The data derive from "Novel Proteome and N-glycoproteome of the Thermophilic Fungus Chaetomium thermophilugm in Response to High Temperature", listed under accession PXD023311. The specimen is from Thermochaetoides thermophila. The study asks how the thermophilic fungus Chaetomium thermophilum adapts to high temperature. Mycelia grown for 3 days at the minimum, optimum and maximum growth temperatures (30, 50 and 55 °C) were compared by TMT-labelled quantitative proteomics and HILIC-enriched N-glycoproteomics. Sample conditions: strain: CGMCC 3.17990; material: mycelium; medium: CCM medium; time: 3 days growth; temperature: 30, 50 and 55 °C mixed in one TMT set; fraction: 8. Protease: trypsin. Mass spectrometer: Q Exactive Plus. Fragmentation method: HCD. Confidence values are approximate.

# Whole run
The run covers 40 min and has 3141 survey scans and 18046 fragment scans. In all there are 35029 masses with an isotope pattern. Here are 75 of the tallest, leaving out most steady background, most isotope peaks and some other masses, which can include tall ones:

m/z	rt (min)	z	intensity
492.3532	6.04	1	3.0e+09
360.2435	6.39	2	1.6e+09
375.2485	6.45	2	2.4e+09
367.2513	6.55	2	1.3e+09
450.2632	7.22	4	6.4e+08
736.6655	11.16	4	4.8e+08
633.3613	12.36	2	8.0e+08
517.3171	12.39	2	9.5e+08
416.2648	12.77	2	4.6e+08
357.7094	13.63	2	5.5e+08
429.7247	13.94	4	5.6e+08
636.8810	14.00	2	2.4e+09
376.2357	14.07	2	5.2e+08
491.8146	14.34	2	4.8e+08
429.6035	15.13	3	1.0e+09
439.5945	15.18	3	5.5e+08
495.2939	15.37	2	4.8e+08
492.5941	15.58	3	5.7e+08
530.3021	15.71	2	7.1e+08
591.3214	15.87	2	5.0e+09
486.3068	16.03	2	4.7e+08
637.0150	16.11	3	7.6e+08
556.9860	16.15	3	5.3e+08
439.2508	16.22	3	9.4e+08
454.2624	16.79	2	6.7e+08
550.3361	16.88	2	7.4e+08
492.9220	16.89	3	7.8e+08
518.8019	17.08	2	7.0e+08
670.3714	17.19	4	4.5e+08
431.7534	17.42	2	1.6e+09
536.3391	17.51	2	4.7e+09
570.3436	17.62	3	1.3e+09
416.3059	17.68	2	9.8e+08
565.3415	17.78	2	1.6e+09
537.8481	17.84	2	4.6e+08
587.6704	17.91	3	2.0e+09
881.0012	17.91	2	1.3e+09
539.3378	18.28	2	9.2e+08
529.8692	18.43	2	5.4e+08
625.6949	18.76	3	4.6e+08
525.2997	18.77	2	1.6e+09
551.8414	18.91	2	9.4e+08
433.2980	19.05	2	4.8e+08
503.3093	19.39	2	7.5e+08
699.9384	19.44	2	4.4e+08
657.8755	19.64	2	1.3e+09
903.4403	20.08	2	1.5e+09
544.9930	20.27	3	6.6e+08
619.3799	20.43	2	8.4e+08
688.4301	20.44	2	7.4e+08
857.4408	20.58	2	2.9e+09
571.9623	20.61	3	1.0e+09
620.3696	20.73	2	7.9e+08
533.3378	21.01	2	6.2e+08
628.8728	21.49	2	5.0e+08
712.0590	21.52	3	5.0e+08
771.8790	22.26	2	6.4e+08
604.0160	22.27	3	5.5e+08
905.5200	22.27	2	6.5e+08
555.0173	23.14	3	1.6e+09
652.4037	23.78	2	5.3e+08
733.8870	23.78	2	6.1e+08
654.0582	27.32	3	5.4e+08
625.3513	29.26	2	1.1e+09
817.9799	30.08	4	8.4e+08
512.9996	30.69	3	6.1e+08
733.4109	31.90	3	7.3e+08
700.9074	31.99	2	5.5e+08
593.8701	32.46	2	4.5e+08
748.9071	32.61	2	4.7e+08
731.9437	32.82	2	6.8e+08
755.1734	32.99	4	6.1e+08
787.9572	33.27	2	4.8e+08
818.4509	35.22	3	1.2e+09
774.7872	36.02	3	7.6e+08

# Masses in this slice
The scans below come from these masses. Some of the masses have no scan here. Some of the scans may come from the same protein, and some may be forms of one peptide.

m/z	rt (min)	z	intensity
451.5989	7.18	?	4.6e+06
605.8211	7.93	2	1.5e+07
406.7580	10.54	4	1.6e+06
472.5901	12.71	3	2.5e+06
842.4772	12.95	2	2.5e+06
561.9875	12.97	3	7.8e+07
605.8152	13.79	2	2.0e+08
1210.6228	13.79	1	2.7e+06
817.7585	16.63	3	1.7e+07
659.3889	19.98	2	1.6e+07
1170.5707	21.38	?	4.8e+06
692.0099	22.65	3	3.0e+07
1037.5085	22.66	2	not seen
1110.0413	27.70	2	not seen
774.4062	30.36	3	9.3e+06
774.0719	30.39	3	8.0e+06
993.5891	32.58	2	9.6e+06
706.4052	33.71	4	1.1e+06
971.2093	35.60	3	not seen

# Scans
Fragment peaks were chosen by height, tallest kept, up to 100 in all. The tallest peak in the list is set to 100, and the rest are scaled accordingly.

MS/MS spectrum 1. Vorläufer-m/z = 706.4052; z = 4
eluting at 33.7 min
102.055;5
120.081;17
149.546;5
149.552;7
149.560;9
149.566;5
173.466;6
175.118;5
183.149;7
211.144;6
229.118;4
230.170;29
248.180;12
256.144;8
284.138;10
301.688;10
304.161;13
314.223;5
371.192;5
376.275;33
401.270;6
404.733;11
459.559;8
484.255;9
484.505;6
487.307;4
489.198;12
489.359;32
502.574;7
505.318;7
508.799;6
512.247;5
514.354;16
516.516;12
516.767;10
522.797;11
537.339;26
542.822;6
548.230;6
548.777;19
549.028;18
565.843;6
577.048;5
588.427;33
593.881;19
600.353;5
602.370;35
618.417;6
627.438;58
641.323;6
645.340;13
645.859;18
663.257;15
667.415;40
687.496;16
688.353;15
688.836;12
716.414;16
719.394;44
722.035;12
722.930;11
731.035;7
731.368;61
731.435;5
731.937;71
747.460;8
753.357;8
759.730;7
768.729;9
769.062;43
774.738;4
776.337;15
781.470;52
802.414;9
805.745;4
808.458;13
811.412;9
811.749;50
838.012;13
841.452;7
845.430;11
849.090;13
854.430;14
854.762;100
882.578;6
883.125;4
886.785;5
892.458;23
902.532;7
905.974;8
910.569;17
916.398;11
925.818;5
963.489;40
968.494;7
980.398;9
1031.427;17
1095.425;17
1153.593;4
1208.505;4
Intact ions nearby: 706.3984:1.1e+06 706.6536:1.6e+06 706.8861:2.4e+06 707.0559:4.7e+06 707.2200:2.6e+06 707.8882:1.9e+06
Identified fragments: y1 +K[TMT6plex] = 376.275, y2 +I = 489.359, y3 +V = 588.427, y4 +V = 687.496, b6^2 = 565.843, b7^2 +C[Carbamidomethyl] = 645.859, b8^2 +F = 719.394, b10^2 +PF = 841.452, b11^2 +E = 905.974, b12^2 +D = 963.489, immonium E = 102.055, immonium F = 120.081, whole tag = 230.170
Best match: [TMT6plex]-LK[TMT6plex]DVTDC[Carbamidomethyl]FPFEDPLVVIK[TMT6plex], probable
Source protein: 5'-Nucleotidase C-terminal domain-containing protein (CTHT_0064850, G0SG31, Chaetomium thermophilum)

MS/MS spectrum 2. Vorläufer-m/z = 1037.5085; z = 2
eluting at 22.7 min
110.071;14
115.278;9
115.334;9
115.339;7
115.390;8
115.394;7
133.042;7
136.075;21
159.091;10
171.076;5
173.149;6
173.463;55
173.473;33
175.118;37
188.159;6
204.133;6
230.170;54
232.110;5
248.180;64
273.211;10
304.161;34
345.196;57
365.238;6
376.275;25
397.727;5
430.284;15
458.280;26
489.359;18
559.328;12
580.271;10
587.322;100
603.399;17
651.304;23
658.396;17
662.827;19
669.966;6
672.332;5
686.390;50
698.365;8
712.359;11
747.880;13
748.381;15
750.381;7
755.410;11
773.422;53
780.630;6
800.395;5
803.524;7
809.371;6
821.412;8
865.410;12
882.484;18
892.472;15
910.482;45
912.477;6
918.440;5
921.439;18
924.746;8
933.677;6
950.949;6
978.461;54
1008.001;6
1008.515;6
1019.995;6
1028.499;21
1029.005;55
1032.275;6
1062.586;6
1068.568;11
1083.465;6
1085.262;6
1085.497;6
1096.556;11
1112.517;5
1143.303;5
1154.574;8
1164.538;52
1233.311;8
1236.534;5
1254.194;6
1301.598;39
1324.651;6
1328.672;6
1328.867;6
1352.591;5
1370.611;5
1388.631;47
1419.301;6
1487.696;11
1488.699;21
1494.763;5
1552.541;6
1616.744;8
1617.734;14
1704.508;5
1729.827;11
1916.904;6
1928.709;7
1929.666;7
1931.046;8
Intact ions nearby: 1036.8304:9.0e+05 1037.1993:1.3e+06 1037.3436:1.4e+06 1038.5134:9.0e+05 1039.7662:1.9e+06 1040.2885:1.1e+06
Identified fragments: y1 +R = 175.118, y2 +E = 304.161, y4 +FE = 580.271, y5 +A = 651.304, y6 +V = 750.381, y8 +GN = 921.439, y9 +G = 978.461, y10 +W = 1164.538, y11 +H = 1301.598, y12 +S = 1388.631, y13 +V = 1487.696, y14 +E = 1616.744, y15 +I = 1729.827, y15^2 = 865.410, b1 +[TMT6plex]-D = 345.196, b2 +I = 458.280, b3 +E = 587.322, b4 +V = 686.390, b5 +S = 773.422, b6 +H = 910.482, b7 +W = 1096.556, b10 +GGN = 1324.651, b10^2 = 662.827, b11^2 +V = 712.359, b12 +A = 1494.763, b12^2 = 747.880, b13^2 +F = 821.412, y12-H2O = 1370.611, b5-H2O = 755.410, b6-H2O = 892.472, a2 = 430.284, a3 = 559.328, a4 = 658.396, a6 = 882.484, a7 = 1068.568, p-H2O^2 = 1028.499, p-NH3^2 = 1029.005, immonium H = 110.071, immonium W = 159.091, whole tag = 230.170, b12^2 isotope = 748.381, y14 isotope = 1617.734
Best match: [TMT6plex]-DIEVSHWGGNVAFEER, secure
Source protein: Dolichyl-diphosphooligosaccharide--protein glycosyltransferase subunit 1 (CTHT_0057180, G0SCG8, Chaetomium thermophilum)

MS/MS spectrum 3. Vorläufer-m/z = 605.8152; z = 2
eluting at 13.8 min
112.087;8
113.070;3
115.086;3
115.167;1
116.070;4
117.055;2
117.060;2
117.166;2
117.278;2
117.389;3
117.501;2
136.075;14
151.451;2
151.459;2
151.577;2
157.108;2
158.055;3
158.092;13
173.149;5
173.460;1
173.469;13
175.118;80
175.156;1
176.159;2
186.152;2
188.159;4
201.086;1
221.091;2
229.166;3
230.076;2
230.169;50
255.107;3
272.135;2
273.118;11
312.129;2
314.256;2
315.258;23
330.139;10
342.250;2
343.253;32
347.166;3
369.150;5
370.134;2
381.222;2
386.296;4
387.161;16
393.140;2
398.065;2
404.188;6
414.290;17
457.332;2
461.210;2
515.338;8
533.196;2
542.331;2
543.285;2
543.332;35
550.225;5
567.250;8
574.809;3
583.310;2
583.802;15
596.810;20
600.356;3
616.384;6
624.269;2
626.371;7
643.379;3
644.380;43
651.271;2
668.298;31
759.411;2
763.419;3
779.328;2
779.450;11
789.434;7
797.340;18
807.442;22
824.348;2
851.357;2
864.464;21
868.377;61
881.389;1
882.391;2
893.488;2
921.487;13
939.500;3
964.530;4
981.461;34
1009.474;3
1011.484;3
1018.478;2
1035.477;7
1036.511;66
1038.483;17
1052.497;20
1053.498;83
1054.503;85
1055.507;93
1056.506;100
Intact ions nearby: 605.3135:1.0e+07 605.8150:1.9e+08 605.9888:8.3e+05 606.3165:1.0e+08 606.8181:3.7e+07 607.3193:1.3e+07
Identified fragments: y1 +R = 175.118, y3 +GD = 347.166, y4 +G = 404.188, y5 +Y = 567.250, y6 +T = 668.298, y7 +E = 797.340, y8 +A = 868.377, b1 +[TMT6plex]-L = 343.253, b2 +A = 414.290, b3 +E = 543.332, b4 +T = 644.380, b5 +Y = 807.442, b6 +G = 864.464, b7 +G = 921.487, b8 +D = 1036.511, y1-H2O = 157.108, y1-NH3 = 158.092, y2-H2O = 272.135, y2-NH3 = 273.118, y3-NH3 = 330.139, y4-NH3 = 387.161, y5-NH3 = 550.225, y6-NH3 = 651.271, y7-H2O = 779.328, y8-NH3 = 851.357, b4-H2O = 626.371, b5-H2O = 789.434, a1 = 315.258, a2 = 386.296, a3 = 515.338, a4 = 616.384, a5 = 779.450, a7 = 893.488, p-H2O^2 = 596.810, int(AE) = 201.086, int(YG) = 221.091, int(GGD) = 230.076, int(YGGD) = 393.140, immonium R-NH3 = 112.087, immonium Y = 136.075, whole tag = 230.169
Best match: [TMT6plex]-LAETYGGDR, secure
Source protein: 2-oxoisovalerate dehydrogenase subunit beta, mitochondrial (CTHT_0041430, P9WF02, Chaetomium thermophilum)

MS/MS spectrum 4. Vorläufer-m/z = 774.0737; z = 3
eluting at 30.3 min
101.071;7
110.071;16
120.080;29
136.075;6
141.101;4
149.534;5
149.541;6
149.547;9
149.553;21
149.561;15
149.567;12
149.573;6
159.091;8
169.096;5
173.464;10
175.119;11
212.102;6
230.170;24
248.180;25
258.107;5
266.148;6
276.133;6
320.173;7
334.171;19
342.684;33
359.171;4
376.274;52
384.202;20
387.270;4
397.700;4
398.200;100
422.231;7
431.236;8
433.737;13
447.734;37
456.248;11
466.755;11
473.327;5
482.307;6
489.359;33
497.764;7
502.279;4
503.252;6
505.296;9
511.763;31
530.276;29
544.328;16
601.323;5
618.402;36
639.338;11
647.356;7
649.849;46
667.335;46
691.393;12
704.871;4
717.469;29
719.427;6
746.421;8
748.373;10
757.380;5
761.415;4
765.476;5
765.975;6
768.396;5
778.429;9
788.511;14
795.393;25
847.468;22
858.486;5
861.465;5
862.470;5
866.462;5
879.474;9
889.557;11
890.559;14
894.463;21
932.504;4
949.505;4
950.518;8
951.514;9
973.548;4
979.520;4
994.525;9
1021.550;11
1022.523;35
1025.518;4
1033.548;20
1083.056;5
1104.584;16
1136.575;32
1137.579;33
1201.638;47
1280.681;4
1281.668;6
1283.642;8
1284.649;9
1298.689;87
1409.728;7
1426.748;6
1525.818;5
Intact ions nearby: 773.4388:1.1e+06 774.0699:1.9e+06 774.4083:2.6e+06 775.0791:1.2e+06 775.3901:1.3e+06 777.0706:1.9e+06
Identified fragments: y1 +R = 175.119, y3 +LV = 387.270, y5 +ME = 647.356, y6 +V = 746.421, y7 +T = 847.468, y8 +W = 1033.548, y9 +A = 1104.584, y10 +P = 1201.638, y10^2 = 601.323, y11 +P = 1298.689, y11^2 = 649.849, y12 +Q = 1426.748, y13 +V = 1525.818, b3 +[TMT6plex]-DGQ = 530.276, b4 +H = 667.335, b4^2 = 334.171, b5 +Q = 795.393, b5^2 = 398.200, b6 +V = 894.463, b6^2 = 447.734, b7 +Q = 1022.523, b7^2 = 511.763, y11-H2O = 1280.681, y11-NH3 = 1281.668, y12-NH3 = 1409.728, y12-H2O^2 = 704.871, b7-NH3^2 = 503.252, a3 = 502.279, a4 = 639.338, a6 = 866.462, a7 = 994.525, p-NH3^3 = 768.396, int(PA-CO) = 141.101, int(PA) = 169.096, int(PPA) = 266.148, int(AWT) = 359.171, immonium Q = 101.071, immonium H = 110.071, immonium W = 159.091, whole tag = 230.170
Best match: [TMT6plex]-DGQHQVQPPAWTVMELVR, secure
Source protein: Metallo-beta-lactamase domain-containing protein (CTHT_0048770, G0SB38, Chaetomium thermophilum)

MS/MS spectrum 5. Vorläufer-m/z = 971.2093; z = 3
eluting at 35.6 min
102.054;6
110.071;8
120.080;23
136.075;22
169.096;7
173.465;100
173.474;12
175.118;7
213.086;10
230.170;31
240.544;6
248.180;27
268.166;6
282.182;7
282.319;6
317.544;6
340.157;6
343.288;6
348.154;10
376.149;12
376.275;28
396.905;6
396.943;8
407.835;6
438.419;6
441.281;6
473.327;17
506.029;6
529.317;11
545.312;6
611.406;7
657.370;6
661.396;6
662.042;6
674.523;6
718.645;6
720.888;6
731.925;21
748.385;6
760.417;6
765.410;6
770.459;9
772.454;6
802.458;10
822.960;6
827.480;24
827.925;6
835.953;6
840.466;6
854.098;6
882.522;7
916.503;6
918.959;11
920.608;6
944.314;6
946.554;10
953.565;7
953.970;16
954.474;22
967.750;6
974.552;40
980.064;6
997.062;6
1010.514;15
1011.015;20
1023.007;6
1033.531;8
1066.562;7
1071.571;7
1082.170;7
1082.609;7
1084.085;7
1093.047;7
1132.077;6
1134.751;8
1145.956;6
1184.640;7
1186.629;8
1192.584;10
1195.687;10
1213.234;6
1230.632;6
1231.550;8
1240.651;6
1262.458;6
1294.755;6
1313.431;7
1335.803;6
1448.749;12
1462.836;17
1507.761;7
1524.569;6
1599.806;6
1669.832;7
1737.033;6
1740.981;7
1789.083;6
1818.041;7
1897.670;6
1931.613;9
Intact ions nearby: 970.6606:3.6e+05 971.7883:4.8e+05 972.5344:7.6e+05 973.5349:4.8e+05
Identified fragments: no ion series assigned
Best match: unidentified

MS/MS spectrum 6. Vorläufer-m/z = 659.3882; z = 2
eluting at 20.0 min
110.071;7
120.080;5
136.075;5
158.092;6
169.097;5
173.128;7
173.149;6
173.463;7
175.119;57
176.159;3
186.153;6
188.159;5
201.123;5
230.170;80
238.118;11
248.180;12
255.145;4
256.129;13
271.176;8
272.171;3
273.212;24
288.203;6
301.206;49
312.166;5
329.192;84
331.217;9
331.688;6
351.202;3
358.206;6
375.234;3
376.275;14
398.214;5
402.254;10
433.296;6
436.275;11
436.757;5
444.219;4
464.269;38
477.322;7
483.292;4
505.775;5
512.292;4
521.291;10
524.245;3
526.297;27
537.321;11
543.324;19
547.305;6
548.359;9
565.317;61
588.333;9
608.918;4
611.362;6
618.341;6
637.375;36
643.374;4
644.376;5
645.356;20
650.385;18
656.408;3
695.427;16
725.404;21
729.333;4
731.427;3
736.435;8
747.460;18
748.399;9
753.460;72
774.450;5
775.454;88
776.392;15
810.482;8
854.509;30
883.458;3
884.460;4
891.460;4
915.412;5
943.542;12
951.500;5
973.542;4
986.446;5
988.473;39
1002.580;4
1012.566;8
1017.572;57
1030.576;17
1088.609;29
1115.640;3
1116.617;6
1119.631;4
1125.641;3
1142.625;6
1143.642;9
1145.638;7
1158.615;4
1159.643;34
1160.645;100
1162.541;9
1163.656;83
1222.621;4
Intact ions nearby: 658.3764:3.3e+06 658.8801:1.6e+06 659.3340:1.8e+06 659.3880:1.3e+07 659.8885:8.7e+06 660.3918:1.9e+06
Identified fragments: y1 +R = 175.119, y2 +I = 288.203, y3 +S = 375.234, y5 +PA = 543.324, y6 +L = 656.408, y7 +P = 753.460, y8 +T = 854.509, y9 +Y = 1017.572, b1 +[TMT6plex]-A = 301.206, b2 +Y = 464.269, b3 +T = 565.317, b5 +PL = 775.454, b7 +PA = 943.542, b8 +S = 1030.576, y1-NH3 = 158.092, y2-NH3 = 271.176, y3-NH3 = 358.206, y5-NH3 = 526.297, y7-NH3 = 736.435, b3-H2O = 547.305, b8-H2O = 1012.566, b9-H2O = 1125.641, a1 = 273.212, a2 = 436.275, a3 = 537.321, a5 = 747.460, a8 = 1002.580, p-H2O^2 = 650.385, int(PA) = 169.097, int(SI-CO) = 173.128, int(SI) = 201.123, int(PAS-H2O) = 238.118, int(PAS) = 256.129, immonium Y = 136.075, whole tag = 230.170
Best match: [TMT6plex]-AYTPLPASIR, secure
Source protein: Dolichyl-diphosphooligosaccharide--protein glycosyltransferase subunit 1 (CTHT_0057180, G0SCG8, Chaetomium thermophilum)

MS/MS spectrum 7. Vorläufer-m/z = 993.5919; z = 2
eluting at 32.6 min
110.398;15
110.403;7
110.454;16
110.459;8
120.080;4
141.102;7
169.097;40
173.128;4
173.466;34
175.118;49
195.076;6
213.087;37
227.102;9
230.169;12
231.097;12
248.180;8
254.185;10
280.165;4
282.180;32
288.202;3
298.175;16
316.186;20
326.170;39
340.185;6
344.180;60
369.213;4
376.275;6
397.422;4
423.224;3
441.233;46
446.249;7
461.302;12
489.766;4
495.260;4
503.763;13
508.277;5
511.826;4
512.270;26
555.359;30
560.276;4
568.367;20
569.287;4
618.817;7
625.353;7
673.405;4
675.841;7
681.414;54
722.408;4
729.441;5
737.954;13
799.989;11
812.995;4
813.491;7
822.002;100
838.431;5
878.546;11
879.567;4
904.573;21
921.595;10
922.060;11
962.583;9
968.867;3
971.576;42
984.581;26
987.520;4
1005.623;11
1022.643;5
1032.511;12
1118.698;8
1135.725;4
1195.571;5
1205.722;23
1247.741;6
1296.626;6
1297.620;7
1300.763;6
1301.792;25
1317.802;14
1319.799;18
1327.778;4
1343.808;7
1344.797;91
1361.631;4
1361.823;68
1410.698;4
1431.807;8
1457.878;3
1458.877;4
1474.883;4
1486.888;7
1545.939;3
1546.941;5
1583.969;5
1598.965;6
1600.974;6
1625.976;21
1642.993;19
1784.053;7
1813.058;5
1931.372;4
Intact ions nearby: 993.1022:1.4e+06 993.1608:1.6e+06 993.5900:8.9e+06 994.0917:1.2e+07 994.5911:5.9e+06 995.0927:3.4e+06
Identified fragments: y1 +R = 175.118, y2 +I = 288.202, y5 +PGL = 555.359, y8 +PLR = 921.595, y9 +T = 1022.643, y9^2 = 511.826, y10 +I = 1135.725, y10^2 = 568.367, y12 +PE = 1361.823, y12^2 = 681.414, y13^2 +L = 737.954, y14 +A = 1545.939, y15 +P = 1642.993, y15^2 = 822.002, y16^2 +L = 878.546, y17^2 +S = 922.060, b2 +[Acetyl]-TS = 231.097, b3 +L = 344.180, b4 +P = 441.233, b5 +A = 512.270, b6 +L = 625.353, b7 +P = 722.408, b13 = 1431.807, y8-NH3 = 904.573, y9-NH3 = 1005.623, y10-NH3 = 1118.698, y11-NH3 = 1247.741, y12-H2O = 1343.808, y12-NH3 = 1344.797, y13-NH3 = 1457.878, y13-NH3^2 = 729.441, y15-NH3 = 1625.976, y15-H2O^2 = 812.995, y15-NH3^2 = 813.491, b2-H2O = 213.087, b3-H2O = 326.170, b4-H2O = 423.224, a3 = 316.186, p-H2O^2 = 984.581, int(PA-CO) = 141.102, int(PA) = 169.097, int(PE) = 227.102, int(SLP-H2O) = 280.165, int(LPA) = 282.180, int(SLP) = 298.175, int(LPE) = 340.185, int(SLPA) = 369.213, int(PALPE) = 508.277, y13-NH3 isotope = 1458.877, y14 isotope = 1546.941
Best match: [Acetyl]-TSLPALPEITPLRPGLIR, secure
Source protein: Metallo-beta-lactamase domain-containing protein (CTHT_0048770, G0SB38, Chaetomium thermophilum)

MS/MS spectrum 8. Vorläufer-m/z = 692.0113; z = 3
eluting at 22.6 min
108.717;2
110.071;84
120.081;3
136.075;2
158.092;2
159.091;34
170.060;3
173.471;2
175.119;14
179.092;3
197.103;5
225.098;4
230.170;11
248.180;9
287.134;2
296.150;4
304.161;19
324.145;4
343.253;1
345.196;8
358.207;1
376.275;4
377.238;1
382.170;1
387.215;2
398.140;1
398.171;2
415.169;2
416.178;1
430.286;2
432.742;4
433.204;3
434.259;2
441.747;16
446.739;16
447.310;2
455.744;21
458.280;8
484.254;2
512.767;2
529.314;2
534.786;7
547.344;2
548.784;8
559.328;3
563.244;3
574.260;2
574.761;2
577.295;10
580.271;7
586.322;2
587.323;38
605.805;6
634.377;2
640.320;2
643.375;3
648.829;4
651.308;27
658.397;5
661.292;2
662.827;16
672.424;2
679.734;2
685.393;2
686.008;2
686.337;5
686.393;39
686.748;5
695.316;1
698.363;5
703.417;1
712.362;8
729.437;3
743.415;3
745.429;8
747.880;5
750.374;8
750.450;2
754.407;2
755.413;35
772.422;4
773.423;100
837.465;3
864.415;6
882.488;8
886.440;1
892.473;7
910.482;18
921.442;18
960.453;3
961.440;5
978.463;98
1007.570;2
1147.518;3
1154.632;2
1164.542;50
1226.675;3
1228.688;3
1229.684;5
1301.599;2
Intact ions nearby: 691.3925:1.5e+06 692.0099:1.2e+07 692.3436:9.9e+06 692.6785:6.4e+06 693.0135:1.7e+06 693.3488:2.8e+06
The same neutral mass as scan 2, in a different charge state and at about the same time. Shared peaks include scan 2's y2, y4, y5, y6, y8, y9, y10 and y11.
Identified fragments: y1 +R = 175.119, y2 +E = 304.161, y3 +E = 433.204, y4 +F = 580.271, y5 +A = 651.308, y6 +V = 750.374, y7 +N = 864.415, y8 +G = 921.442, y9 +G = 978.463, y10 +W = 1164.542, y11 +H = 1301.599, b1 +[TMT6plex]-D = 345.196, b2 +I = 458.280, b3 +E = 587.323, b4 +V = 686.393, b5 +S = 773.423, b6 +H = 910.482, b6^2 = 455.744, b7^2 +W = 548.784, b8^2 +G = 577.295, b9^2 +G = 605.805, b10^2 +N = 662.827, b11^2 +V = 712.362, b12^2 +A = 747.880, y1-NH3 = 158.092, y2-NH3 = 287.134, y3-NH3 = 416.178, y4-NH3 = 563.244, y9-H2O = 960.453, y9-NH3 = 961.440, y10-NH3 = 1147.518, y10-NH3^2 = 574.260, b5-H2O = 755.413, b6-H2O = 892.473, b6-H2O^2 = 446.739, a2 = 430.286, a3 = 559.328, a4 = 658.397, a5 = 745.429, a6 = 882.488, p-H2O^3 = 686.008, p-NH3^3 = 686.337, int(SH-CO) = 197.103, int(SH) = 225.098, int(HW-CO) = 296.150, int(HW) = 324.145, int(WGGN) = 415.169, immonium H = 110.071, immonium F = 120.081, immonium W = 159.091, whole tag = 230.170, y10-NH3^2 isotope = 574.761
Best match: [TMT6plex]-DIEVSHWGGNVAFEER, secure
Source protein: Dolichyl-diphosphooligosaccharide--protein glycosyltransferase subunit 1 (CTHT_0057180, G0SCG8, Chaetomium thermophilum)

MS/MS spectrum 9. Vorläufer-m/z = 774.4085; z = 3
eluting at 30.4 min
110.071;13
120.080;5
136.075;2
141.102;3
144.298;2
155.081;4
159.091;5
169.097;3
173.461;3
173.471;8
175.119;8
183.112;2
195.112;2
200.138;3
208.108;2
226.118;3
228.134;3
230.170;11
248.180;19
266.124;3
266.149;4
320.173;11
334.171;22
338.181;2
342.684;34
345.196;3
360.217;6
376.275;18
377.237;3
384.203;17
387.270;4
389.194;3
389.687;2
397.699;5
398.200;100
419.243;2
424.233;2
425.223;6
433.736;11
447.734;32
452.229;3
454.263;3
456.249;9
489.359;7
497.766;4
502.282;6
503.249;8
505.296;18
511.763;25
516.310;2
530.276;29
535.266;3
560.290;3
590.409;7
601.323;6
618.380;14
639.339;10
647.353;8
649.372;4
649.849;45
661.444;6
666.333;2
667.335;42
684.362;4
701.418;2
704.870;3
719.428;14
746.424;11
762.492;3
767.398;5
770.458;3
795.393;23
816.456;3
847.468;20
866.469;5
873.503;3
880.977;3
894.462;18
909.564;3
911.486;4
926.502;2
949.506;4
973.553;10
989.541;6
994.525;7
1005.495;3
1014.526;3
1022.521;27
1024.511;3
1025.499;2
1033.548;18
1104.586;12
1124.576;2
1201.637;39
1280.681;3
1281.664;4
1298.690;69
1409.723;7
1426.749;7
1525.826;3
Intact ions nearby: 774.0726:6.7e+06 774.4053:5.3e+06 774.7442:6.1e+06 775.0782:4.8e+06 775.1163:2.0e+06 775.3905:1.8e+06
Identified fragments: y1 +R = 175.119, y3 +LV = 387.270, y4 +E = 516.310, y5 +M = 647.353, y6 +V = 746.424, y7 +T = 847.468, y7^2 = 424.233, y8 +W = 1033.548, y9 +A = 1104.586, y10 +P = 1201.637, y10^2 = 601.323, y11 +P = 1298.690, y11^2 = 649.849, y12 +Q = 1426.749, y13 +V = 1525.826, b1 +[TMT6plex]-D = 345.196, b3 +GQ = 530.276, b4 +H = 667.335, b4^2 = 334.171, b5 +Q = 795.393, b5^2 = 398.200, b6 +V = 894.462, b6^2 = 447.734, b7 +Q = 1022.521, b7^2 = 511.763, b8^2 +P = 560.290, y11-H2O = 1280.681, y11-NH3 = 1281.664, y12-NH3 = 1409.723, y12-H2O^2 = 704.870, b5-H2O^2 = 389.194, b5-NH3^2 = 389.687, b7-NH3 = 1005.495, b7-NH3^2 = 503.249, a3 = 502.282, a4 = 639.339, a5 = 767.398, a6 = 866.469, a7 = 994.525, int(PA-CO) = 141.102, int(PA) = 169.097, int(PP) = 195.112, int(QV-CO) = 200.138, int(QP) = 226.118, int(QV) = 228.134, int(QH) = 266.124, int(PPA) = 266.149, int(PPAW) = 452.229, immonium H = 110.071, immonium W = 159.091, whole tag = 230.170
Best match: [TMT6plex]-DGQHQVQPPAWTVMELVR at M+1, secure
Source protein: Metallo-beta-lactamase domain-containing protein (CTHT_0048770, G0SB38, Chaetomium thermophilum)

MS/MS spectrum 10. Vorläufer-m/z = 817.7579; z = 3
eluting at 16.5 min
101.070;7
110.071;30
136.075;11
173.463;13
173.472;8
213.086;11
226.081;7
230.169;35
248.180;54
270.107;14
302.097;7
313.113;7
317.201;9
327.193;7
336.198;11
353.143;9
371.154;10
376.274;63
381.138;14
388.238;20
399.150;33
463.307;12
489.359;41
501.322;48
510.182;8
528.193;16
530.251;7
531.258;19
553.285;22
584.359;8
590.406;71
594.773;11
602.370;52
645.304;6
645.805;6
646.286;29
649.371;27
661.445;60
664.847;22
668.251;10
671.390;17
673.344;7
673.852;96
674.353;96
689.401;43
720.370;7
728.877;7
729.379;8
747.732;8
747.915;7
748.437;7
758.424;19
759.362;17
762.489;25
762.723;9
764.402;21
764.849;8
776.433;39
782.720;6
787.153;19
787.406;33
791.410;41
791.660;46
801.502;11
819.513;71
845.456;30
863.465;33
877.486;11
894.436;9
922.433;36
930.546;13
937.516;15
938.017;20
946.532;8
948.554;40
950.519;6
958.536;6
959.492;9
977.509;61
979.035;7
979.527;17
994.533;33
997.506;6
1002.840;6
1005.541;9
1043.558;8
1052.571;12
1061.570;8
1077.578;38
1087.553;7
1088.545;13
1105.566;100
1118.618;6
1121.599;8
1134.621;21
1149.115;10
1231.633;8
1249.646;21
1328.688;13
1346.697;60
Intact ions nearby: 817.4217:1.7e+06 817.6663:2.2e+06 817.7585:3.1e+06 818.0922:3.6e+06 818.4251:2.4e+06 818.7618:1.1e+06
Identified fragments: y1 +K[TMT6plex] = 376.274, y2 +L = 489.359, y3 +T = 590.406, y4 +A = 661.445, y5 +T = 762.489, y6 +G = 819.513, y7 +E = 948.554, y9 +GE = 1134.621, y10 +N[Deamidated] = 1249.646, y11 +P = 1346.697, y11^2 = 673.852, b1 +[TMT6plex]-S = 317.201, b2 +A = 388.238, b3 +L = 501.322, b4 +T = 602.370, b5 +S = 689.401, b6 +S = 776.433, b7 +S = 863.465, b8 +N = 977.509, b9 +Q = 1105.566, y6-H2O = 801.502, y7-H2O = 930.546, y10-H2O = 1231.633, y11-H2O = 1328.688, y11-H2O^2 = 664.847, y12-H2O^2 = 728.877, b4-H2O = 584.359, b5-H2O = 671.390, b6-H2O = 758.424, b7-H2O = 845.456, b8-H2O = 959.492, b9-H2O = 1087.553, b9-NH3 = 1088.545, a6 = 748.437, a9 = 1077.578, int(PN[Deamidated]) = 213.086, int(PN[Deamidated]G) = 270.107, int(N[Deamidated]GE) = 302.097, int(PN[Deamidated]GE) = 399.150, int(PN[Deamidated]GEE) = 528.193, immonium Q = 101.070, whole tag = 230.169, y11^2 isotope = 674.353, y12-H2O^2 isotope = 729.379
Best match: [TMT6plex]-SALTSSSNQPN[Deamidated]GEEGTATLK[TMT6plex], probable
Source protein: Metallo-beta-lactamase domain-containing protein (CTHT_0048770, G0SB38, Chaetomium thermophilum)

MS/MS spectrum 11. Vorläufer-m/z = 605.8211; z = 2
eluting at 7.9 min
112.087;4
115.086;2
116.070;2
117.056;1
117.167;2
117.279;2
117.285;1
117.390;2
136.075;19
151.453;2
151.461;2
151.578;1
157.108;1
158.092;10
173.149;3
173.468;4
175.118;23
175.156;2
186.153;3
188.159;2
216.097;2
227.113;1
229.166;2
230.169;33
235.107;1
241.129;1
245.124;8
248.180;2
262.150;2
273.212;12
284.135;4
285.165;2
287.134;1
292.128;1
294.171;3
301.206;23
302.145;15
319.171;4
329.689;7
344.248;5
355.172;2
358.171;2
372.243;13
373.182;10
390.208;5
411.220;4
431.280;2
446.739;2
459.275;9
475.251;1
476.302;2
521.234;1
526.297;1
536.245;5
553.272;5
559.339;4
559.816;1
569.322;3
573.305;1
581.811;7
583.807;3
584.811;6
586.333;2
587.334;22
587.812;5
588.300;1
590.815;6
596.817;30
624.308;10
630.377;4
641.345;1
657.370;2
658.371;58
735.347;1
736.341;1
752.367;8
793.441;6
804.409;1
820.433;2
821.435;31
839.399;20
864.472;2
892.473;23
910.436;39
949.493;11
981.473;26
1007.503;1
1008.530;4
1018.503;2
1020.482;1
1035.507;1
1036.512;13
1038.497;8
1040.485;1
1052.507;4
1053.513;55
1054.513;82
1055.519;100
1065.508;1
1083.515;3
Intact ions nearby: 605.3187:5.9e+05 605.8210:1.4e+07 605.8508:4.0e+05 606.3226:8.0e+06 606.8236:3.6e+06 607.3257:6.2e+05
Identified fragments: y1 +R = 175.118, y2 +S = 262.150, y3 +G = 319.171, y4 +A = 390.208, y5 +Y = 553.272, y6 +A = 624.308, y7 +Q = 752.367, y8 +S = 839.399, y9 +A = 910.436, b1 +[TMT6plex]-A = 301.206, b2 +A = 372.243, b3 +S = 459.275, b4 +Q = 587.334, b5 +A = 658.371, b6 +Y = 821.435, b7 +A = 892.473, b8 +G = 949.493, y1-H2O = 157.108, y1-NH3 = 158.092, y2-NH3 = 245.124, y3-NH3 = 302.145, y4-NH3 = 373.182, y5-NH3 = 536.245, y7-NH3 = 735.347, b4-H2O = 569.322, b5-NH3 = 641.345, b6-NH3 = 804.409, a1 = 273.212, a2 = 344.248, a3 = 431.280, a4 = 559.339, a5 = 630.377, a6 = 793.441, a7 = 864.472, p-H2O^2 = 596.817, int(SQ) = 216.097, int(AY) = 235.107, int(ASQ) = 287.134, int(YAG) = 292.128, int(ASQA) = 358.171, immonium R-NH3 = 112.087, immonium Y = 136.075, whole tag = 230.169
Best match: [TMT6plex]-AASQAYAGSR, secure
Source protein: Peptidase S33 tripeptidyl aminopeptidase-like C-terminal domain-containing protein (CTHT_0019240, G0S310, Chaetomium thermophilum)

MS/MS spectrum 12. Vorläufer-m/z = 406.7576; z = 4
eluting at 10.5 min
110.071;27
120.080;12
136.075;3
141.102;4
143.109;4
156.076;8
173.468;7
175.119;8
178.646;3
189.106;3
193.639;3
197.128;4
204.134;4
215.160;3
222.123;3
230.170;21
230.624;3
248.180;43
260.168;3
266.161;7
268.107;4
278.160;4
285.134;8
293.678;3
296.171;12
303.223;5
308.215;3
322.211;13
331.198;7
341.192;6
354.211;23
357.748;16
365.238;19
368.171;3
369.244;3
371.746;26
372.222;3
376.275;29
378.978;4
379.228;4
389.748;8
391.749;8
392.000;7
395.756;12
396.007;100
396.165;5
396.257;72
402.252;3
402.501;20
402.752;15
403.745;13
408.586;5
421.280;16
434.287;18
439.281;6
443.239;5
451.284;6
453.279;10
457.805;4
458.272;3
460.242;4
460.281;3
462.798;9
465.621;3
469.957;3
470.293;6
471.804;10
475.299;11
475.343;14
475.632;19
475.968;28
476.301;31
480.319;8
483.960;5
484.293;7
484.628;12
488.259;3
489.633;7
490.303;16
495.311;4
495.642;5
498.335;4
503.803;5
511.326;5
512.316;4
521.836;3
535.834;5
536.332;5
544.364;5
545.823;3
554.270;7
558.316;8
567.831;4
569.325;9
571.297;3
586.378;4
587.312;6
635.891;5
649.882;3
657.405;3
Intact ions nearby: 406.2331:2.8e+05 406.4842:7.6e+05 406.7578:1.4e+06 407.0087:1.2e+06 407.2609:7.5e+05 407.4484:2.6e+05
Identified fragments: no ion series assigned
Best match: none found

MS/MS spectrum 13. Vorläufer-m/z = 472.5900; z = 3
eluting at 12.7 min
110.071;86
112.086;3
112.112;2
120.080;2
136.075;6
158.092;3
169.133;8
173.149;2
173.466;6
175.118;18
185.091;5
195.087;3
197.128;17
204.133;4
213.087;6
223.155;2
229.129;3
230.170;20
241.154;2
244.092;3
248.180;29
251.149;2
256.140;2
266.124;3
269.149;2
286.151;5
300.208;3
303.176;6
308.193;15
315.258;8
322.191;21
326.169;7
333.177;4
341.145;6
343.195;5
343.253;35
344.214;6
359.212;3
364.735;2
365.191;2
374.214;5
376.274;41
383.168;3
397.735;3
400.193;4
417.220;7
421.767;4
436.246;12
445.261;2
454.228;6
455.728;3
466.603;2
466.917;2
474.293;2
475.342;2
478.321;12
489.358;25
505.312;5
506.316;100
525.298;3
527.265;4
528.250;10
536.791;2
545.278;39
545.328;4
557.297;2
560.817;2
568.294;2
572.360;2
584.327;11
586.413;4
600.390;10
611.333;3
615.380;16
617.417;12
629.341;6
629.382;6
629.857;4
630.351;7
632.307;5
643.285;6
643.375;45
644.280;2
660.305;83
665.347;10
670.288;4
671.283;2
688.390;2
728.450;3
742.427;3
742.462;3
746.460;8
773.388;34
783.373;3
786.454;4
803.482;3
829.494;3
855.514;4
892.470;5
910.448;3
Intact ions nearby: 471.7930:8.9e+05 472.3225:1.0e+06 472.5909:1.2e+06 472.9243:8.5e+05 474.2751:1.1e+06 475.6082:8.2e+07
Identified fragments: y1 +R = 175.118, y2 +Q = 303.176, y3 +N = 417.220, y4 +Q = 545.278, y5 +D = 660.305, y6 +I = 773.388, y7 +H = 910.448, y7^2 = 455.728, b1 +[TMT6plex]-L = 343.253, b2 +Y = 506.316, b3 +H = 643.375, b3^2 = 322.191, b5^2 +ID = 436.246, b7^2 +QN = 557.297, y1-NH3 = 158.092, y2-NH3 = 286.151, y3-NH3 = 400.193, y4-H2O = 527.265, y4-NH3 = 528.250, a1 = 315.258, a2 = 478.321, a3 = 615.380, p-NH3^3 = 466.917, int(HI-CO) = 223.155, int(DQ) = 244.092, int(HI) = 251.149, immonium H = 110.071, immonium R-NH3 = 112.086, immonium Y = 136.075, whole tag = 230.170
Best match: [TMT6plex]-LYHIDQNQR, secure
Source protein: Aspartic-type endopeptidase-like protein (CTHT_0015070, G0S1W5, Chaetomium thermophilum)

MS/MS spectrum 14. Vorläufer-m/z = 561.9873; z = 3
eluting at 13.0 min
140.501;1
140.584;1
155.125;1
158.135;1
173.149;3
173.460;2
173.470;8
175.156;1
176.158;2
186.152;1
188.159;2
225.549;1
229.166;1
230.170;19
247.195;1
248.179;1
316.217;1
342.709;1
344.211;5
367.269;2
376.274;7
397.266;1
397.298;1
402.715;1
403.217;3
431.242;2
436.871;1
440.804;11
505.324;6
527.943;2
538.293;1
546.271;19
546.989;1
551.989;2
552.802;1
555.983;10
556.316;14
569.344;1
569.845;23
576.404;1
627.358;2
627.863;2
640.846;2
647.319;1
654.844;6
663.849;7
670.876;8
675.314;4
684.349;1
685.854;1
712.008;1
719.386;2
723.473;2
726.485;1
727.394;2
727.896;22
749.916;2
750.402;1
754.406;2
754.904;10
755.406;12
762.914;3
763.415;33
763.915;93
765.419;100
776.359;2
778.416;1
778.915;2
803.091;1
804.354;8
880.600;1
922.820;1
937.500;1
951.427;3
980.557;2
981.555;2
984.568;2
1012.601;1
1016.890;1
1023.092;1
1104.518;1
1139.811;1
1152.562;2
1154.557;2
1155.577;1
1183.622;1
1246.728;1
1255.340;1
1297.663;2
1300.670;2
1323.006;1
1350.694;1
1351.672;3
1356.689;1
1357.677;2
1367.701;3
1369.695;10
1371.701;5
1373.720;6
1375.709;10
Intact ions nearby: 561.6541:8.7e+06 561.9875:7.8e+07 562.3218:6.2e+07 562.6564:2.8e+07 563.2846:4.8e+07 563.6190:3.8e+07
Identified fragments: y1 +K[TMT6plex] = 376.274, y2^2 +K[TMT6plex] = 367.269, y3 +F = 880.600, y3^2 = 440.804, y4^2 +E = 505.324, y5^2 +E = 569.845, y6^2 +D = 627.358, y7^2 +S = 670.876, b1 +[TMT6plex]-N = 344.211, b2 +S = 431.242, b3 +D = 546.271, b4 +E = 675.314, b5 +E = 804.354, b6 +F = 951.427, b7^2 +K[TMT6plex] = 654.844, a1 = 316.217, a4 = 647.319, a5 = 776.359, p-H2O^3 = 555.983, p-NH3^3 = 556.316, int(EEFK[TMT6plex]) = 763.415, whole tag = 230.170, y6^2 isotope = 627.863
Best match: [TMT6plex]-NSDEEFK[TMT6plex]K[TMT6plex], secure
Source protein: Adenosylhomocysteinase (CTHT_0031560, G0S4M7, Chaetomium thermophilum)

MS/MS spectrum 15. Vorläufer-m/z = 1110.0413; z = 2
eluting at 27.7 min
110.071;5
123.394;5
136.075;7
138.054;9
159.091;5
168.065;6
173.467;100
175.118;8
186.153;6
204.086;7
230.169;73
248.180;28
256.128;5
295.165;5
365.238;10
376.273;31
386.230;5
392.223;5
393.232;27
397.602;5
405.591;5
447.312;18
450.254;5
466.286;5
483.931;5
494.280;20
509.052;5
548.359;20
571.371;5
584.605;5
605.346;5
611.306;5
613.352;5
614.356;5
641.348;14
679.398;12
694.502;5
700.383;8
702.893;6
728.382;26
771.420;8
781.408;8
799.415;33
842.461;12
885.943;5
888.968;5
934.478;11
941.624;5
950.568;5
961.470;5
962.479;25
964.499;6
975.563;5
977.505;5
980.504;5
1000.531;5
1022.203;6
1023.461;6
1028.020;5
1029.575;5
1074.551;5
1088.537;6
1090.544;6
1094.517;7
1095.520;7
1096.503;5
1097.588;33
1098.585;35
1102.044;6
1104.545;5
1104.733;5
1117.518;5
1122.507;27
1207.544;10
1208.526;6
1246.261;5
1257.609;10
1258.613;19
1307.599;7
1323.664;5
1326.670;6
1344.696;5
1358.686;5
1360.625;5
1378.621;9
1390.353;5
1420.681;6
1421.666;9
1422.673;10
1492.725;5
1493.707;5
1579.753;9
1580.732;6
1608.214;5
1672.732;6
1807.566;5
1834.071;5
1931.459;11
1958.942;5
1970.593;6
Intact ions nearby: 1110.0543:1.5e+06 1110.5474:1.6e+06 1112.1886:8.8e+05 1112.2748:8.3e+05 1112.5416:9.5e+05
Identified fragments: y1 +K[TMT6plex] = 376.273, y2 +A = 447.312, y3 +T = 548.359, y4 +M = 679.398, y5 +Y = 842.461, y7 +SA = 1000.531, y8 +P = 1097.588, y9 +C[Carbamidomethyl] = 1257.609, y10 +Y = 1420.681, b1 +[TMT6plex]-Y = 393.232, b2 +T = 494.280, b3 +F = 641.348, b4 +S = 728.382, b5 +A = 799.415, b6 +Y = 962.479, b7 +C[Carbamidomethyl] = 1122.507, b5-H2O = 781.408, a1 = 365.238, a2 = 466.286, a3 = 613.352, a4 = 700.383, a5 = 771.420, a7 = 1094.517, int(PSA) = 256.128, immonium Y = 136.075, whole tag = 230.169, a7 isotope = 1095.520, y8 isotope = 1098.585
Best match: [TMT6plex]-YTFSAYC[Carbamidomethyl]PSAYMTAK[TMT6plex], probable
Source protein: Dolichyl-diphosphooligosaccharide--protein glycosyltransferase subunit 1 (CTHT_0057180, G0SCG8, Chaetomium thermophilum)

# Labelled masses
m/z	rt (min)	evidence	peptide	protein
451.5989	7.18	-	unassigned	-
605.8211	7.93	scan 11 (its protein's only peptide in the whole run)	[TMT6plex]-AASQAYAGSR	Peptidase S33 tripeptidyl aminopeptidase-like C-terminal domain-containing protein (G0S310) (rests on one peptide)
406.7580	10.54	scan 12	unassigned	-
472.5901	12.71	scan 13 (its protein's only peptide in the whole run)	[TMT6plex]-LYHIDQNQR	Aspartic-type endopeptidase-like protein (G0S1W5) (rests on one peptide)
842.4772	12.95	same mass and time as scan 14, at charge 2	[TMT6plex]-NSDEEFK[TMT6plex]K[TMT6plex]	Adenosylhomocysteinase (G0S4M7)
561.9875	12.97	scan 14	[TMT6plex]-NSDEEFK[TMT6plex]K[TMT6plex]	Adenosylhomocysteinase (G0S4M7)
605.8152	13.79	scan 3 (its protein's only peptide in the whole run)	[TMT6plex]-LAETYGGDR	CTHT_0041430 (rests on one peptide)
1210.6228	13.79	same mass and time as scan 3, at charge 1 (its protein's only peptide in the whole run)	[TMT6plex]-LAETYGGDR	CTHT_0041430 (rests on one peptide)
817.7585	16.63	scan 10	[TMT6plex]-SALTSSSNQPN[Deamidated]GEEGTATLK[TMT6plex]	Metallo-beta-lactamase domain-containing protein (G0SB38)
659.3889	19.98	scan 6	[TMT6plex]-AYTPLPASIR	Dolichyl-diphosphooligosaccharide--protein glycosyltransferase subunit 1 (G0SCG8)
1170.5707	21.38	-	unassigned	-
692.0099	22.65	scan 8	[TMT6plex]-DIEVSHWGGNVAFEER	Dolichyl-diphosphooligosaccharide--protein glycosyltransferase subunit 1 (G0SCG8)
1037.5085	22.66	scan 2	[TMT6plex]-DIEVSHWGGNVAFEER	Dolichyl-diphosphooligosaccharide--protein glycosyltransferase subunit 1 (G0SCG8)
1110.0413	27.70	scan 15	[TMT6plex]-YTFSAYC[Carbamidomethyl]PSAYMTAK[TMT6plex]	Dolichyl-diphosphooligosaccharide--protein glycosyltransferase subunit 1 (G0SCG8)
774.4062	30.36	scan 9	[TMT6plex]-DGQHQVQPPAWTVMELVR at M+1	Metallo-beta-lactamase domain-containing protein (G0SB38)
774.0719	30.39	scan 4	[TMT6plex]-DGQHQVQPPAWTVMELVR	Metallo-beta-lactamase domain-containing protein (G0SB38)
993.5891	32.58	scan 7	[Acetyl]-TSLPALPEITPLRPGLIR	Metallo-beta-lactamase domain-containing protein (G0SB38)
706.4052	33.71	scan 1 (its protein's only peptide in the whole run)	[TMT6plex]-LK[TMT6plex]DVTDC[Carbamidomethyl]FPFEDPLVVIK[TMT6plex]	5'-Nucleotidase C-terminal domain-containing protein (G0SG31) (rests on one peptide)
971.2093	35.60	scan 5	unassigned	-

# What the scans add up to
- Scans 2, 6, 8 and 15: 3 peptides of Dolichyl-diphosphooligosaccharide--protein glycosyltransferase subunit 1 (CTHT_0057180, G0SCG8, Chaetomium thermophilum). These scans cover residues 135-144, 153-167 and 237-252 of its 487 residues.
- Scans 4, 7, 9 and 10: 3 peptides of Metallo-beta-lactamase domain-containing protein (CTHT_0048770, G0SB38, Chaetomium thermophilum). These scans cover residues 2-19, 62-81 and 271-288 of its 339 residues.